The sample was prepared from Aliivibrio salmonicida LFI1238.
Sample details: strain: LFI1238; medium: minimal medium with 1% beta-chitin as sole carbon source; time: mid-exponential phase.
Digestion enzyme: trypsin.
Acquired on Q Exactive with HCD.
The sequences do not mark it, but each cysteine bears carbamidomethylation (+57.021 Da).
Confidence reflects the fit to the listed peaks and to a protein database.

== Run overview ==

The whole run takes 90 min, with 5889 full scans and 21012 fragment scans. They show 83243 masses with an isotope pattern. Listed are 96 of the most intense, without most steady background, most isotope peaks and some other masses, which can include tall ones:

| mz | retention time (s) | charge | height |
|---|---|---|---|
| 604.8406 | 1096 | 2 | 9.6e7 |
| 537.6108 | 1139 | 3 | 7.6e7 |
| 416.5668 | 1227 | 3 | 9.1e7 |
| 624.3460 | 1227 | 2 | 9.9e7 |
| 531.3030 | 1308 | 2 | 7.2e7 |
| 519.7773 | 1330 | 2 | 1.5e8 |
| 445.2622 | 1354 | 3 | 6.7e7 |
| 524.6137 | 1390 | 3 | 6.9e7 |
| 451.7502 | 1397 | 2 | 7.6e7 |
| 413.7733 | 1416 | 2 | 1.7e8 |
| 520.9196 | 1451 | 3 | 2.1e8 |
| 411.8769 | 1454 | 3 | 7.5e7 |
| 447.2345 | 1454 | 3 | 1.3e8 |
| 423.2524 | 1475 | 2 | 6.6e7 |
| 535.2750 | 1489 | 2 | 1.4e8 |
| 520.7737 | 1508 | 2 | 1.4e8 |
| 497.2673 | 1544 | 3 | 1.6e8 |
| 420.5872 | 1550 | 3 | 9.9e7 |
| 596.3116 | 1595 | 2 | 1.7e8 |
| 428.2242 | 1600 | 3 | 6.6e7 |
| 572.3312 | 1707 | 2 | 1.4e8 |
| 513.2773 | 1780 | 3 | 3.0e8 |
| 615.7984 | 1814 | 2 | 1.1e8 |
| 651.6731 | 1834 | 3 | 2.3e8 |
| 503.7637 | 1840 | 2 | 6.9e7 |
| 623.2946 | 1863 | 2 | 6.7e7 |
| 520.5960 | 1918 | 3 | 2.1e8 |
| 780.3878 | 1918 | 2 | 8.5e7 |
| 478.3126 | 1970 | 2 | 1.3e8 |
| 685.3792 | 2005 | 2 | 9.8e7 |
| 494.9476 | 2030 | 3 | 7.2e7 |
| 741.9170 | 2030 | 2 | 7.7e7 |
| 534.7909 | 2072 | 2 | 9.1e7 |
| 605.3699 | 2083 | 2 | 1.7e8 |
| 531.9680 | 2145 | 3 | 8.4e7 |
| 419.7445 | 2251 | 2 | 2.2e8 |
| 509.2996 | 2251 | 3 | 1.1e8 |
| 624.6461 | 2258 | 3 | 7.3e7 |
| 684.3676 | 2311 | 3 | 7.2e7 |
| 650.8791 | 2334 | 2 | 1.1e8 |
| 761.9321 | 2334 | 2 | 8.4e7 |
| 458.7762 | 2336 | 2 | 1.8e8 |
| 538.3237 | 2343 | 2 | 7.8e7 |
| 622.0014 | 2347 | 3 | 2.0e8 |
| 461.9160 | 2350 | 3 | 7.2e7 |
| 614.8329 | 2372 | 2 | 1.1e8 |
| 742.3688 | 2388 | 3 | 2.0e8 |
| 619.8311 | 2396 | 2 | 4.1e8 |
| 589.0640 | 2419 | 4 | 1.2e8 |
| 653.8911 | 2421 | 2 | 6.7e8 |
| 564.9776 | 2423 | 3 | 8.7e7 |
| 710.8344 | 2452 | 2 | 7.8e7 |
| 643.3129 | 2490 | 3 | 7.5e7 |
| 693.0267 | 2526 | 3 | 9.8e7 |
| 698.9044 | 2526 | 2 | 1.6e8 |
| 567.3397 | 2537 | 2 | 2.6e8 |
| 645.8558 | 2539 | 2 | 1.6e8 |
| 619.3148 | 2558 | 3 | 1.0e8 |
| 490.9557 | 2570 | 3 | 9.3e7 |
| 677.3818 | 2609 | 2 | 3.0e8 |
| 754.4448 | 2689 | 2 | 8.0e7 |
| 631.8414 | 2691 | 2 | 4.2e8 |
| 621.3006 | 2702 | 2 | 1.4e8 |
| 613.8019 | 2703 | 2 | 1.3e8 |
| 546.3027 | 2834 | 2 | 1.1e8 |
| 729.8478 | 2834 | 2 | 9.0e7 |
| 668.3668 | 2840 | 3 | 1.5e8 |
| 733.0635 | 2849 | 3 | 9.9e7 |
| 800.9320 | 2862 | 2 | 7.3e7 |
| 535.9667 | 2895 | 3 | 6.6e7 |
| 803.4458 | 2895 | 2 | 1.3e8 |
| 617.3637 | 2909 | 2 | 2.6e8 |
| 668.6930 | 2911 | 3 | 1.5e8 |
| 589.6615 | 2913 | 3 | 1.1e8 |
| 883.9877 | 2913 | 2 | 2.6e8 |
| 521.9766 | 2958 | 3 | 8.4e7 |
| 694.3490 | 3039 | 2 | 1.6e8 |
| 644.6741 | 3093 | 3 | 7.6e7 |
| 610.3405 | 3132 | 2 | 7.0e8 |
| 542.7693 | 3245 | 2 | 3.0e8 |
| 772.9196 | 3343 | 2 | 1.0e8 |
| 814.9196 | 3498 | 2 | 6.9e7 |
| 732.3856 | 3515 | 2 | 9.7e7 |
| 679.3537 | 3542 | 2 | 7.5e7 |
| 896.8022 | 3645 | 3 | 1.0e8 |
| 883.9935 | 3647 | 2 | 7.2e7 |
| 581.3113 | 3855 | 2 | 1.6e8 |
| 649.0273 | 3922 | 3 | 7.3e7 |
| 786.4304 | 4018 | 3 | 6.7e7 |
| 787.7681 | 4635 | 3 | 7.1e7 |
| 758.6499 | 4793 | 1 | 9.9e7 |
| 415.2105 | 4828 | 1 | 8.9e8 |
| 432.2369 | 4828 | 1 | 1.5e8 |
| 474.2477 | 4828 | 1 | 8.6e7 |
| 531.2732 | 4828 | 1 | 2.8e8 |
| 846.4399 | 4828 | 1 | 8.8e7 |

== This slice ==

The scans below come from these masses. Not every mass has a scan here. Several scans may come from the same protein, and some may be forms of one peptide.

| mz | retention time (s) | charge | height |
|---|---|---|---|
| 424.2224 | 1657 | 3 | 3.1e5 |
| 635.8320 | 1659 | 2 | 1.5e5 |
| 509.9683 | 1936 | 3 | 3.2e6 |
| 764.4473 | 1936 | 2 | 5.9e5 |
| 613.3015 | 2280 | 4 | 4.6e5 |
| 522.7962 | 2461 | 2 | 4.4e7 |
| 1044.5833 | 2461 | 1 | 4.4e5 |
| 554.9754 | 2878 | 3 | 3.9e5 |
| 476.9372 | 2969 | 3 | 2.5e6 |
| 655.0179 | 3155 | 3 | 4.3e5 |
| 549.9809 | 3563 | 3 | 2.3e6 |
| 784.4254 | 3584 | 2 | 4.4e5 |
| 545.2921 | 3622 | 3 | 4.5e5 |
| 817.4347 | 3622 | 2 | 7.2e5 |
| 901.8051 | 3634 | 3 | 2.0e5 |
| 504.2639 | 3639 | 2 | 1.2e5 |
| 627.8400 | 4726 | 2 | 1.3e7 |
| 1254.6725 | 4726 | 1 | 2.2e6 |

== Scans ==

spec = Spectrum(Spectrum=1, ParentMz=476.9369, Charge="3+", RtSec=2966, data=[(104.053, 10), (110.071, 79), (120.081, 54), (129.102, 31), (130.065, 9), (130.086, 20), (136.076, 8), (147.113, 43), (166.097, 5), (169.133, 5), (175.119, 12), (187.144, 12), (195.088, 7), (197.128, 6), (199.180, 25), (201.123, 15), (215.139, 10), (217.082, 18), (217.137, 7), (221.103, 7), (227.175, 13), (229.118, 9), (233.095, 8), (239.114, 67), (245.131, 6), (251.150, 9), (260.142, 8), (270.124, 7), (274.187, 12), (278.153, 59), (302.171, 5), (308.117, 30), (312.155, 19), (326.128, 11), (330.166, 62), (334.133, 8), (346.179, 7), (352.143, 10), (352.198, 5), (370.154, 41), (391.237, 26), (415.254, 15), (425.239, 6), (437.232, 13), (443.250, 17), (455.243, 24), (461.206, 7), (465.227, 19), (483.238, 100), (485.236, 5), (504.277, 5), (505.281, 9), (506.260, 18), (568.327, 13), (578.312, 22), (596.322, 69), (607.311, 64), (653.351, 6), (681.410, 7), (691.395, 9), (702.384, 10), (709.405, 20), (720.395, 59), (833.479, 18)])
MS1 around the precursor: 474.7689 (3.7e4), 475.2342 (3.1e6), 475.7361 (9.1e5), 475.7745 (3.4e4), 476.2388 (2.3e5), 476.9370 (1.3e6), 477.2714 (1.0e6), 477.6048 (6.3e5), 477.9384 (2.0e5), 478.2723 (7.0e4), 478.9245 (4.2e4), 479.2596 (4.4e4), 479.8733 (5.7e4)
Peak identities: 147.113 is y1, 278.153 is y2, 391.237 is y3, 506.260 is y4, 607.311 is y5, 720.395 is y6, 833.479 is y7, 239.114 is b2, 370.154 is b3, 483.238 is b4, 596.322 is b5, 709.405 is b6, 129.102 is y1-18, 130.086 is y1-17, 260.142 is y2-18, 702.384 is y6-18, 221.103 is b2-18, 352.143 is b3-18, 465.227 is b4-18, 578.312 is b5-18, 691.395 is b6-18, 455.243 is a4, 568.327 is a5, 681.410 is a6, 187.144 is internal LT-28, 197.128 is internal LT-18, 199.180 is internal IL-28, 201.123 is internal DI-28, 215.139 is internal LT, 217.082 is internal TD, 217.137 is internal MI-28, 227.175 is internal IL, 229.118 is internal DI, 233.095 is internal TM, 245.131 is internal MI, 312.155 is internal LTD-18, 330.166 is internal LTD, 346.179 is internal TMI, 443.250 is internal LLTD, 461.206 is internal TDIM, 104.053 is immonium M, 110.071 is immonium H
What it could be:
#1 HTMILLLTDIMK (confidence 99%)
Protein: inorganic diphosphatase (ppaC, B6ES08)

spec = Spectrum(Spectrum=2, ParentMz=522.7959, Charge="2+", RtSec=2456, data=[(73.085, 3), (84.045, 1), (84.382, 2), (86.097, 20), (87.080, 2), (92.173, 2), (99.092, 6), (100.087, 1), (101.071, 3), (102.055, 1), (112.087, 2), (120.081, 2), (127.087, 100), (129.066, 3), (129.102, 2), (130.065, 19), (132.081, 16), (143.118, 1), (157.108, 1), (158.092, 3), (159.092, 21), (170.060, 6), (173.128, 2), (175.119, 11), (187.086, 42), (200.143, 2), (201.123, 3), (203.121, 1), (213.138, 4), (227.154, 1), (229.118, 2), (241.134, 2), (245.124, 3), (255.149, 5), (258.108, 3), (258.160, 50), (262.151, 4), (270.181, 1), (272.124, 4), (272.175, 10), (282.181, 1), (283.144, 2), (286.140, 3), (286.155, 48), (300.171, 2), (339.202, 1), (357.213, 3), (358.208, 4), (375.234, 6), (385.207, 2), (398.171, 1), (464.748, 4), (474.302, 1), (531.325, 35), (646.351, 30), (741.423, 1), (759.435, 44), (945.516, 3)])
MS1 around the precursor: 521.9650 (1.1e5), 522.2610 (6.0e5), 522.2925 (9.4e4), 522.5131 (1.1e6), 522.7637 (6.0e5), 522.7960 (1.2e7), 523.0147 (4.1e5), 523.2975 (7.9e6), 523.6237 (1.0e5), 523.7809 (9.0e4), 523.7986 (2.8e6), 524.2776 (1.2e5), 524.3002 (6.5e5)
Peak identities: 175.119 is y1, 262.151 is y2, 375.234 is y3, 474.302 is y4, 531.325 is y5, 646.351 is y6, 759.435 is y7, 945.516 is y8, 286.155 is b2, 157.108 is y1-18, 158.092 is y1-17, 245.124 is y2-17, 358.208 is y3-17, 741.423 is y7-18, 464.748 is y8-17^2+, 258.160 is a2, 173.128 is internal LS-28, 201.123 is internal LS, 229.118 is internal LD, 270.181 is internal GVL, 272.124 is internal DGV, 272.175 is internal WL-28, 286.140 is internal LDG, 300.171 is internal WL, 357.213 is internal GVLS, 385.207 is internal LDGV, 86.097 is immonium L/I, 112.087 is immonium R-17, 159.092 is immonium W
What it could be:
#1 VWLDGVLSR (confidence 99%)
Protein: inorganic diphosphatase (ppaC, B6ES08)

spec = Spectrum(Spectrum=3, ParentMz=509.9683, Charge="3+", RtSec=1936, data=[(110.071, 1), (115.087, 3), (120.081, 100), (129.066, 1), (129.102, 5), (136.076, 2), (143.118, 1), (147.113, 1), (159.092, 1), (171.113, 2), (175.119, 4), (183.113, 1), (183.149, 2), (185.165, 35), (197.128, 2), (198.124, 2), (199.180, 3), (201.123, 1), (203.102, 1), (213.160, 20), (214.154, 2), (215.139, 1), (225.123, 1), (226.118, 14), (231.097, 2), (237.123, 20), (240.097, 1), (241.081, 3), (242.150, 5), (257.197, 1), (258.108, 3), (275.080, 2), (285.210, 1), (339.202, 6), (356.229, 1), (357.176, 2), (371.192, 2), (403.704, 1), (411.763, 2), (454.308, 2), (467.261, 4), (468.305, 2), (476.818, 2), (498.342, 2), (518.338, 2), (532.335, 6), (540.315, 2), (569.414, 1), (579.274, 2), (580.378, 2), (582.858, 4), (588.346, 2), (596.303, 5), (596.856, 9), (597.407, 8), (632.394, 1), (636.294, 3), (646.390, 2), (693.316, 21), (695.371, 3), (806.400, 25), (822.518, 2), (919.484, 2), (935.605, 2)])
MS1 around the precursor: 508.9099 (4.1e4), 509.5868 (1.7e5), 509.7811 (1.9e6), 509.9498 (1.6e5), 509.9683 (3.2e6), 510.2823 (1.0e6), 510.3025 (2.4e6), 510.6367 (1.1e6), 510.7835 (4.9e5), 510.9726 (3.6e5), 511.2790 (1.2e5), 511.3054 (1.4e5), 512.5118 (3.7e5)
Peak identities: 237.123 is y2, 257.197 is b2, 129.102 is b2^2+, 498.342 is b4, 597.407 is b5, 822.518 is b7, 411.763 is b7^2+, 935.605 is b8, 468.305 is b8^2+, 532.335 is b9^2+, 596.856 is b10^2+, 646.390 is b11^2+, 580.378 is b5-17, 588.346 is b10-17^2+, 569.414 is a5, 197.128 is internal VP, 198.124 is internal PQ-28, 214.154 is internal QI-28, 226.118 is internal PQ, 240.097 is internal QE-18, 242.150 is internal QI, 258.108 is internal QE, 339.202 is internal PQL, 357.176 is internal QEV, 371.192 is internal LQE, 467.261 is internal PQLQ, 596.303 is internal PQLQE, 695.371 is internal PQLQEV, 120.081 is immonium F
What it could be:
#1 KKQIVPQLQEVFA (confidence 99%)
Protein: inorganic diphosphatase (ppaC, B6ES08)
Likely co-fragmented peptide: VLLGGCLMR (2+, m/z 509.78): 175.119 is y1, 213.160 is b2, 579.274 is y4, 636.294 is y5, 693.316 is y6, 806.400 is y7, 919.484 is y8

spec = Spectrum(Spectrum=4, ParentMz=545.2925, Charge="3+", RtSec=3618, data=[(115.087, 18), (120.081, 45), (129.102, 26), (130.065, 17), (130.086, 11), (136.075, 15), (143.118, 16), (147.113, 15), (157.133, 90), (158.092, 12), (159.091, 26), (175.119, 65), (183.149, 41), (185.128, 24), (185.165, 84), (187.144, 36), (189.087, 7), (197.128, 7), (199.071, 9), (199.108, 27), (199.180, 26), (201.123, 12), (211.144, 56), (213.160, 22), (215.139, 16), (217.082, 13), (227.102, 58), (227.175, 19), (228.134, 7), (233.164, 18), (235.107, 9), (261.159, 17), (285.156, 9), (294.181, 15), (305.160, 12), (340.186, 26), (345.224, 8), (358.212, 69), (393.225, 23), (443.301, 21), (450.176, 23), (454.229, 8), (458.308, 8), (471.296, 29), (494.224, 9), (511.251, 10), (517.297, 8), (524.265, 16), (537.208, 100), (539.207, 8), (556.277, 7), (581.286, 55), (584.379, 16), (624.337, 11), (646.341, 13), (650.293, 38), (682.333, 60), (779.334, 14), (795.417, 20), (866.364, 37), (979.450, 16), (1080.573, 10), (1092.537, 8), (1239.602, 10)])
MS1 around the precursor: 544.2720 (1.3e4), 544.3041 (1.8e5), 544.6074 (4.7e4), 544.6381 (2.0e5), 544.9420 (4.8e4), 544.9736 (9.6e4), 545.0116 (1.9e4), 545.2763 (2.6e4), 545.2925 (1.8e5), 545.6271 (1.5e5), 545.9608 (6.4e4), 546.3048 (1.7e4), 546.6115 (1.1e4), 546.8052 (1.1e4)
Peak identities: 175.119 is y1, 450.176 is y3, 537.208 is y4, 650.293 is y5, 779.334 is y6, 866.364 is y7, 979.450 is y8, 1092.537 is y9, 1239.602 is y10, 185.128 is b2, 158.092 is y1-17, 157.133 is a2, 358.212 is internal PLF, 471.296 is internal IPLF, 584.379 is internal PLFIL, 120.081 is immonium F
What it could be:
#1 AIPLFILSEISCDR (confidence 99%)
Protein: Acyl-CoA thioester hydrolase (ybgC, B6EGJ9)
Likely co-fragmented peptide: VIPELNGLLTGMAFR (3+, m/z 544.30): 213.160 is b2, 393.225 is y3, 524.265 is y4, 581.286 is y5, 682.333 is y6, 795.417 is y7

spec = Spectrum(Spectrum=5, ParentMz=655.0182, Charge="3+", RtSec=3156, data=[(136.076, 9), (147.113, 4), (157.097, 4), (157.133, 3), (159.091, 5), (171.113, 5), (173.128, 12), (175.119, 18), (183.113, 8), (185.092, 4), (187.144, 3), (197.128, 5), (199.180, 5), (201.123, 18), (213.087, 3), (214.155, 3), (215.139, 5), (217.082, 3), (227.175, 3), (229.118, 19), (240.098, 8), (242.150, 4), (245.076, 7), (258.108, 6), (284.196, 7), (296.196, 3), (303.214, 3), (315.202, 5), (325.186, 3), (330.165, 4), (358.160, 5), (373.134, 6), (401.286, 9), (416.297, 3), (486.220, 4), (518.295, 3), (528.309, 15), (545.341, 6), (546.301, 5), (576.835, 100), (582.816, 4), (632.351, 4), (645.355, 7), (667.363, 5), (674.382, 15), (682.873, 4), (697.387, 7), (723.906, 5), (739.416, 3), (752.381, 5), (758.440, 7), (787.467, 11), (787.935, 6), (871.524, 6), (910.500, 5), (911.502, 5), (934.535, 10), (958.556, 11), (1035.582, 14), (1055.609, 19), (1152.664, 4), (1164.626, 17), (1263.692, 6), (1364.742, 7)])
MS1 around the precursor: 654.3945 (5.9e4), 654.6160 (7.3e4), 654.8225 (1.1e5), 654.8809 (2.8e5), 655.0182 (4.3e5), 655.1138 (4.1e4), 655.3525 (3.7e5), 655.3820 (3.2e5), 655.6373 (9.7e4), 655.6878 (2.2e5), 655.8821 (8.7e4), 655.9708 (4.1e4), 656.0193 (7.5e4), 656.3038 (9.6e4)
Peak identities: 175.119 is y1, 303.214 is y2, 416.297 is y3, 545.341 is y4, 674.382 is y5, 787.467 is y6, 934.535 is y7, 1035.582 is y8, 518.295 is y8^2+, 1164.626 is y9, 582.816 is y9^2+, 1263.692 is y10, 632.351 is y10^2+, 1364.742 is y11, 682.873 is y11^2+, 739.416 is y12^2+, 229.118 is b2, 358.160 is b3, 486.220 is b4, 528.309 is y4-17, 201.123 is a2, 330.165 is a3, 373.134 is internal DEQ
What it could be:
#1 LDEQLTVETFIEEIKR (confidence 99%)
Protein: Acyl-CoA thioester hydrolase (ybgC, B6EGJ9)
Likely co-fragmented peptide: GVPPSLIEDILR (2+, m/z 654.88): 157.097 is b2, 401.286 is y3, 645.355 is y5, 758.440 is y6, 871.524 is y7, 958.556 is y8, 1055.609 is y9, 1152.664 is y10

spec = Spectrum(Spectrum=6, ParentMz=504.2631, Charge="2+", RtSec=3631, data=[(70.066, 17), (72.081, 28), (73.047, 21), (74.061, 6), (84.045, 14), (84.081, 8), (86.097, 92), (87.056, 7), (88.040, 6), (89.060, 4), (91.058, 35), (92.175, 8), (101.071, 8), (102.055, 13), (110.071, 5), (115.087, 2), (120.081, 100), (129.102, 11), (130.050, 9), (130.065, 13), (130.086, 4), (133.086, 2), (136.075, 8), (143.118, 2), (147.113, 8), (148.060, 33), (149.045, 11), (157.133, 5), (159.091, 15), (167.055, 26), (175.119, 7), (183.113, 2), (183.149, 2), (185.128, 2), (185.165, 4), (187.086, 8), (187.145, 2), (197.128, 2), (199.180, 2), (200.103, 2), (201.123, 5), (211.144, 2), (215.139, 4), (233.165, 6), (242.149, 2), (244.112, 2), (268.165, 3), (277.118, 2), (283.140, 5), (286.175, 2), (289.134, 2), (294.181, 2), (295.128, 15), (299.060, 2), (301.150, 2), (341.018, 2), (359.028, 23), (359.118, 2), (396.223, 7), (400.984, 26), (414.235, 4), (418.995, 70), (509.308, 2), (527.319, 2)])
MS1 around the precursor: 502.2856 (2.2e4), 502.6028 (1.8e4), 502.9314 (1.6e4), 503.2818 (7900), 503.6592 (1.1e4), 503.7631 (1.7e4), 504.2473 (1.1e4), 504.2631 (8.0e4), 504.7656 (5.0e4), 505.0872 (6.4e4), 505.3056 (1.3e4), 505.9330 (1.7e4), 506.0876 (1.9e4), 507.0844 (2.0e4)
Peak identities: 148.060 is y1, 295.128 is y2, 200.103 is b2, 301.150 is b3, 414.235 is b4, 527.319 is b5, 130.050 is y1-18, 277.118 is y2-18, 283.140 is b3-18, 396.223 is b4-18, 509.308 is b5-18, 101.071 is a1, 268.165 is internal ATL-18, 286.175 is internal ATL, 74.061 is immonium T, 84.045 is immonium E-18, 86.097 is immonium L/I, 102.055 is immonium E, 120.081 is immonium F, 159.091 is immonium W
What it could be:
#1 QATLIWFE (confidence 99%)
Protein: Purine nucleoside phosphorylase (VSAL_I0665, B6EGD5)

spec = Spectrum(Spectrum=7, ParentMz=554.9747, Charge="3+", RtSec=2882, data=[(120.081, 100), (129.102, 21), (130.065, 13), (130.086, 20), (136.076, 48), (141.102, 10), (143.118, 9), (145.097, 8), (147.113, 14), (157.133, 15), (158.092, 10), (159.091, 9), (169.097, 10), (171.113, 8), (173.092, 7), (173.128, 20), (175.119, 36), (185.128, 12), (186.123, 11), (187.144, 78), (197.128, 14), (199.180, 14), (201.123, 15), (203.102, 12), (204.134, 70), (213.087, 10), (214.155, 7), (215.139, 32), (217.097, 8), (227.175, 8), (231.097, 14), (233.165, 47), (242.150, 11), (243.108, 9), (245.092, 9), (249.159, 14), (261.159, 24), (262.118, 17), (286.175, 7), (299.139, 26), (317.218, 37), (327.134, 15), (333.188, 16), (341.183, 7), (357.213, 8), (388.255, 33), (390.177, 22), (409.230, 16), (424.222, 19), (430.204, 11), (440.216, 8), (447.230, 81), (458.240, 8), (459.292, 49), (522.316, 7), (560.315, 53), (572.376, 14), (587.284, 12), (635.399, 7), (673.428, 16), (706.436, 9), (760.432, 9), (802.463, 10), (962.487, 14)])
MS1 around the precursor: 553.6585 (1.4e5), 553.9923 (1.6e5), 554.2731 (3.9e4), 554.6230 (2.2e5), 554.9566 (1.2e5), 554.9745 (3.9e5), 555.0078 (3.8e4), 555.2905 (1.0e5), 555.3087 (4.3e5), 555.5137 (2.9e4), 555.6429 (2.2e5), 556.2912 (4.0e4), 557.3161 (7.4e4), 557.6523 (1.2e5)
Peak identities: none
What it could be: unknown

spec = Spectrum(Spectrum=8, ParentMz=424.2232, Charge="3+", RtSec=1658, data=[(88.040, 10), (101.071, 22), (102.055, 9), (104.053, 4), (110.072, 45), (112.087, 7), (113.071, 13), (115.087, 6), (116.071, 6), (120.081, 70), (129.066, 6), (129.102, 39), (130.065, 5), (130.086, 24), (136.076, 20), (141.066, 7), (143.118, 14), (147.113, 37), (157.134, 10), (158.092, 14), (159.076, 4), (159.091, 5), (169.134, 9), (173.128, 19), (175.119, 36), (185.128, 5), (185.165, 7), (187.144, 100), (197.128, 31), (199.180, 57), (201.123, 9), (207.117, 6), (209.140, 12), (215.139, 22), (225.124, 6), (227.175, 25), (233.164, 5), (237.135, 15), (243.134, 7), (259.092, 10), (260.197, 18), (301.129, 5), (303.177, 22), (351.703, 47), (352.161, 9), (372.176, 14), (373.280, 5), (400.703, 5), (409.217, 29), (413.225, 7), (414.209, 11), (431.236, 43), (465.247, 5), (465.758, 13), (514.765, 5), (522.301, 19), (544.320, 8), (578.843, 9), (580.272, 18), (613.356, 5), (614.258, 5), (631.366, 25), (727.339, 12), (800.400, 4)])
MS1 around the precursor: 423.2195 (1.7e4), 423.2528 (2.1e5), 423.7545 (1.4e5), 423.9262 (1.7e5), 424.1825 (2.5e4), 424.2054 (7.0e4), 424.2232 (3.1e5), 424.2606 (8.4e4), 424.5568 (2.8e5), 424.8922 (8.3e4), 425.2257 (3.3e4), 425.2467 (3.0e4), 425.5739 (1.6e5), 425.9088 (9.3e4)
Peak identities: 175.119 is y1, 303.177 is y3, 431.236 is y4, 544.320 is y5, 237.135 is b2, 352.161 is b3, 465.247 is b4, 580.272 is b5, 727.339 is b6, 158.092 is y1-17, 413.225 is y4-18, 414.209 is y4-17, 209.140 is a2, 88.040 is immonium D, 101.071 is immonium Q, 110.072 is immonium H, 112.087 is immonium R-17, 120.081 is immonium F
What it could be:
#1 HVDIDFIQGAR (confidence 99%)
Protein: Acyl-CoA thioester hydrolase (ybgC, B6EGJ9)

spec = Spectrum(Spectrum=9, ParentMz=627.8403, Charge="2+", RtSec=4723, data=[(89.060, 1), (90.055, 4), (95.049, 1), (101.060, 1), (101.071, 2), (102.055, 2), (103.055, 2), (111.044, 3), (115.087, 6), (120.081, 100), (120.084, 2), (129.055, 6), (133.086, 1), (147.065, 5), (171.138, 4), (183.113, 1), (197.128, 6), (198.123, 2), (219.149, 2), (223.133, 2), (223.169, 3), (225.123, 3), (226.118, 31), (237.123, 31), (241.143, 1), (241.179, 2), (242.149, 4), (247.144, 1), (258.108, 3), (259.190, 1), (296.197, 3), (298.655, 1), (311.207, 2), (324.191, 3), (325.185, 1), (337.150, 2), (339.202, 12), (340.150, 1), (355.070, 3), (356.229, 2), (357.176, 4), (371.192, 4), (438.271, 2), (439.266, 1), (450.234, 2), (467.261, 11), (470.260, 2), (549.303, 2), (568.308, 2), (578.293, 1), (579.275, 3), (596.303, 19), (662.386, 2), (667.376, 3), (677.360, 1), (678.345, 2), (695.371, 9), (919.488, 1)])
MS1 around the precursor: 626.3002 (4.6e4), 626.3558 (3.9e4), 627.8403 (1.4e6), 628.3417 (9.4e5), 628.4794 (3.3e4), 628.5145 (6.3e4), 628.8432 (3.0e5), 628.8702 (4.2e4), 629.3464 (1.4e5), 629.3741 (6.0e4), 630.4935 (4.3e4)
Relative to scan 3, the neutral mass is about 273.22 Da lighter. Shared peaks include that scan's y2. Moved by the same mass: scan 3's b4 to 225.123 (b2 here), b5 to 324.191 (b3 here), b7 to 549.303 (b5 here), b8 to 662.386 (b6 here).
Peak identities: 90.055 is y1, 237.123 is y2, 225.123 is b2, 324.191 is b3, 549.303 is b5, 662.386 is b6, 919.488 is b8, 197.128 is a2, 296.197 is a3, 198.123 is internal PQ-28, 219.149 is internal VF-28, 226.118 is internal PQ, 242.149 is internal QL, 247.144 is internal VF, 258.108 is internal QE, 325.185 is internal VPQ, 339.202 is internal PQL, 357.176 is internal QEV, 371.192 is internal LQE, 438.271 is internal IVPQ, 467.261 is internal PQLQ, 470.260 is internal LQEV, 596.303 is internal PQLQE, 695.371 is internal PQLQEV, 101.071 is immonium Q, 102.055 is immonium E, 120.081 is immonium F
What it could be:
#1 [-17.0265]-QIVPQLQEVFA (confidence 99%)
Protein: inorganic diphosphatase (ppaC, B6ES08)

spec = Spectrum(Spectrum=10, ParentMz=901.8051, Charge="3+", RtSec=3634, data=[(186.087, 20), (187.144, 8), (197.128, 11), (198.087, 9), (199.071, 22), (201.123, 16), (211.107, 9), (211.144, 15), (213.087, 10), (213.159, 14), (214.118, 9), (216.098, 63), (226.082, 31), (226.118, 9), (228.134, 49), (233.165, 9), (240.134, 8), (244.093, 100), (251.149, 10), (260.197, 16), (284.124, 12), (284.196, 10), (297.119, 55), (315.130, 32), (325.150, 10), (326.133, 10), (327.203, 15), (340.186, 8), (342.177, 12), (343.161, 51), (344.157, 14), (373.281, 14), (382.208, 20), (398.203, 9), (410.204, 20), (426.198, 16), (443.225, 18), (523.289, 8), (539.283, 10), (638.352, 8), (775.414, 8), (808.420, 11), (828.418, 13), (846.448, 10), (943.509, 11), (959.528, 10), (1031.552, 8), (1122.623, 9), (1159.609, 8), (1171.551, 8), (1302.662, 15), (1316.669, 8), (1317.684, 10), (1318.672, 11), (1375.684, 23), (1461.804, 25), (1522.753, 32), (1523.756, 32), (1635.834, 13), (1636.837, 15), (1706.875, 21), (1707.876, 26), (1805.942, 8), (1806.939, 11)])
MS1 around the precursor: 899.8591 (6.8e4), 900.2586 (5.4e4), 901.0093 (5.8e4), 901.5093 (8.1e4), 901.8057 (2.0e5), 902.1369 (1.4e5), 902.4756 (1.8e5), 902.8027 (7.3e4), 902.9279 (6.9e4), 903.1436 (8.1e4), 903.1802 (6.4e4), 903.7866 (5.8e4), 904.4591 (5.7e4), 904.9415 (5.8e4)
Peak identities: 260.197 is y2, 373.281 is y3, 187.144 is y3^2+, 1031.552 is y9, 1159.609 is y10, 1375.684 is y12, 1522.753 is y13, 1635.834 is y14, 1706.875 is y15, 1805.942 is y16, 244.093 is b2, 343.161 is b3, 226.082 is b2-18, 325.150 is b3-18, 326.133 is b3-17, 426.198 is b4-18, 216.098 is a2, 284.196 is internal LVA, 327.203 is internal NVL, 342.177 is internal GANV, 344.157 is internal TGAN, 1523.756 is y13 13C, 1636.837 is y14 13C, 1707.876 is y15 13C, 1806.939 is y16 13C
What it could be:
#1 NEVTGANVLVAIFSEQESHAAYLLK (confidence 90%)
Protein: ATP-dependent Clp protease ATP-binding subunit ClpA (clpA, B6EIX4)

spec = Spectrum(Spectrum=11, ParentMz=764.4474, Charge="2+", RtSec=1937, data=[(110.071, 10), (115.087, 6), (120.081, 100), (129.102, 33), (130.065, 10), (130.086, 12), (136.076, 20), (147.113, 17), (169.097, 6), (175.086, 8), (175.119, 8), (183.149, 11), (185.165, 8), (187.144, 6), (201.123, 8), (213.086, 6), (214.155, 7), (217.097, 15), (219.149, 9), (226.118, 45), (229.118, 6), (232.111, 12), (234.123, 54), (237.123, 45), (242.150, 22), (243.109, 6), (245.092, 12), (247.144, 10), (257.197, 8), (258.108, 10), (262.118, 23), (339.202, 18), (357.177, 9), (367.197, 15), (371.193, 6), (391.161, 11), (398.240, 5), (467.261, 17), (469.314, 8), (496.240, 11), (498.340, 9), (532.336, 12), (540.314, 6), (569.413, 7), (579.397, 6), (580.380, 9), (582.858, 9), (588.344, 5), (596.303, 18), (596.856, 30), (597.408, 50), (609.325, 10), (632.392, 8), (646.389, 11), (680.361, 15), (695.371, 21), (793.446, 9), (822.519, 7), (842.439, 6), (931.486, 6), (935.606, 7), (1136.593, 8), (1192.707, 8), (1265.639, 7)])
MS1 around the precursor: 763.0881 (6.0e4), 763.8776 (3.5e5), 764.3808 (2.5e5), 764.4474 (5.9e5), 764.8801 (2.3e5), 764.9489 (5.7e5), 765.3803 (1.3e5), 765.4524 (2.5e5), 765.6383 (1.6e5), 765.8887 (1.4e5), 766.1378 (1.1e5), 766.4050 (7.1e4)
The same neutral mass as scan 3, at another charge and at about the same time. The peaks in common include that scan's b4, b5, b7, b8, b9^2+, b10^2+, b11^2+ and y2.
Peak identities: 237.123 is y2, 931.486 is y8, 257.197 is b2, 498.340 is b4, 597.408 is b5, 822.519 is b7, 935.606 is b8, 532.336 is b9^2+, 1192.707 is b10, 596.856 is b10^2+, 646.389 is b11^2+, 579.397 is b5-18, 580.380 is b5-17, 588.344 is b10-17^2+, 569.413 is a5, 339.202 is internal PQL, 357.177 is internal QEV, 371.193 is internal LQE, 467.261 is internal PQLQ, 469.314 is internal KQIV, 596.303 is internal PQLQE, 695.371 is internal PQLQEV, 120.081 is immonium F
What it could be:
#1 KKQIVPQLQEVFA (confidence 99%)
Protein: inorganic diphosphatase (ppaC, B6ES08)
Likely co-fragmented peptide: NFETNQLALEGYK (2+, m/z 763.88): 147.113 is y1, 262.118 is b2, 367.197 is y3, 391.161 is b3, 496.240 is y4, 609.325 is y5, 680.361 is y6, 793.446 is y7, 1136.593 is y10, 1265.639 is y11

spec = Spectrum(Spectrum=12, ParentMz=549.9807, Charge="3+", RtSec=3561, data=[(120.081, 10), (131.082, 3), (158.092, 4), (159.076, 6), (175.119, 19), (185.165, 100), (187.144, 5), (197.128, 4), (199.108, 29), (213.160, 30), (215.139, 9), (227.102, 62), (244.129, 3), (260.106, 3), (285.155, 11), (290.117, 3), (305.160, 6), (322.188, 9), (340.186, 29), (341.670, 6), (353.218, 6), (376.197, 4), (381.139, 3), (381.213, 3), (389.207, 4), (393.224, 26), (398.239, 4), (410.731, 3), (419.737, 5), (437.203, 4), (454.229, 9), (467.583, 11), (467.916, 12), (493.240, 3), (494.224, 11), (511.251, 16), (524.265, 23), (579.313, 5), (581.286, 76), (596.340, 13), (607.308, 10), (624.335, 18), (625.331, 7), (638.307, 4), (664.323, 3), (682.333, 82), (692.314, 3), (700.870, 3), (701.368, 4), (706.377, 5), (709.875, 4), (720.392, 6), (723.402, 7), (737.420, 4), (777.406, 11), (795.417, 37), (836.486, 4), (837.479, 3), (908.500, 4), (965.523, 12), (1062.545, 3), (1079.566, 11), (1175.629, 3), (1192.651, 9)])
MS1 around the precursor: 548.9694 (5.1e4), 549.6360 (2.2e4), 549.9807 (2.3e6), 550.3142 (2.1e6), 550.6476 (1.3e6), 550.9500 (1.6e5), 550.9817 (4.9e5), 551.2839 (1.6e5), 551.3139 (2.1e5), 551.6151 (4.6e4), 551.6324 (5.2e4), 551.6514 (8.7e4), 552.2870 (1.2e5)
Peak identities: none
What it could be: none found

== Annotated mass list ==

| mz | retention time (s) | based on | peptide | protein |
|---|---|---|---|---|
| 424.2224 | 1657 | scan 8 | HVDIDFIQGAR | ybgC |
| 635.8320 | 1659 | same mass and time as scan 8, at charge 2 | HVDIDFIQGAR | ybgC |
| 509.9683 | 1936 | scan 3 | KKQIVPQLQEVFA | ppaC |
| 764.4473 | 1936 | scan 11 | KKQIVPQLQEVFA | ppaC |
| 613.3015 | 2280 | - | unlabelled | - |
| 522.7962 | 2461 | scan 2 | VWLDGVLSR | ppaC |
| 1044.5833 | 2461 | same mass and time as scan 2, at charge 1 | VWLDGVLSR | ppaC |
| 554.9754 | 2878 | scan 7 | unlabelled | - |
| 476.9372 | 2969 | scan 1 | HTMILLLTDIMK | ppaC |
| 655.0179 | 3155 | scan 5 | LDEQLTVETFIEEIKR | ybgC |
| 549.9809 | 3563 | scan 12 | unlabelled | - |
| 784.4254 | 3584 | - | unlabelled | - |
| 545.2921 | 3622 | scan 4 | AIPLFILSEISCDR | ybgC |
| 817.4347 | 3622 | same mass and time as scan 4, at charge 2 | AIPLFILSEISCDR | ybgC |
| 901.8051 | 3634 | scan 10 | NEVTGANVLVAIFSEQESHAAYLLK | clpA |
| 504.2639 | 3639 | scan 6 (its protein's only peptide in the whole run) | QATLIWFE | Purine nucleoside phosphorylase (B6EGD5) (rests on one peptide) |
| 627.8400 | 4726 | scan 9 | [-17.0265]-QIVPQLQEVFA | ppaC |
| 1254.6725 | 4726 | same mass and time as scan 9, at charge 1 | [-17.0265]-QIVPQLQEVFA | ppaC |

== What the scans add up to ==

- Scans 1, 2, 3, 9 and 11: 4 peptides of inorganic diphosphatase (ppaC, B6ES08). These scans cover residues 246-257 and 285-306 of its 306 residues.
- Scans 4, 5 and 8: 3 peptides of Acyl-CoA thioester hydrolase (ybgC, B6EGJ9). These scans cover residues 59-85 and 121-134 of its 134 residues.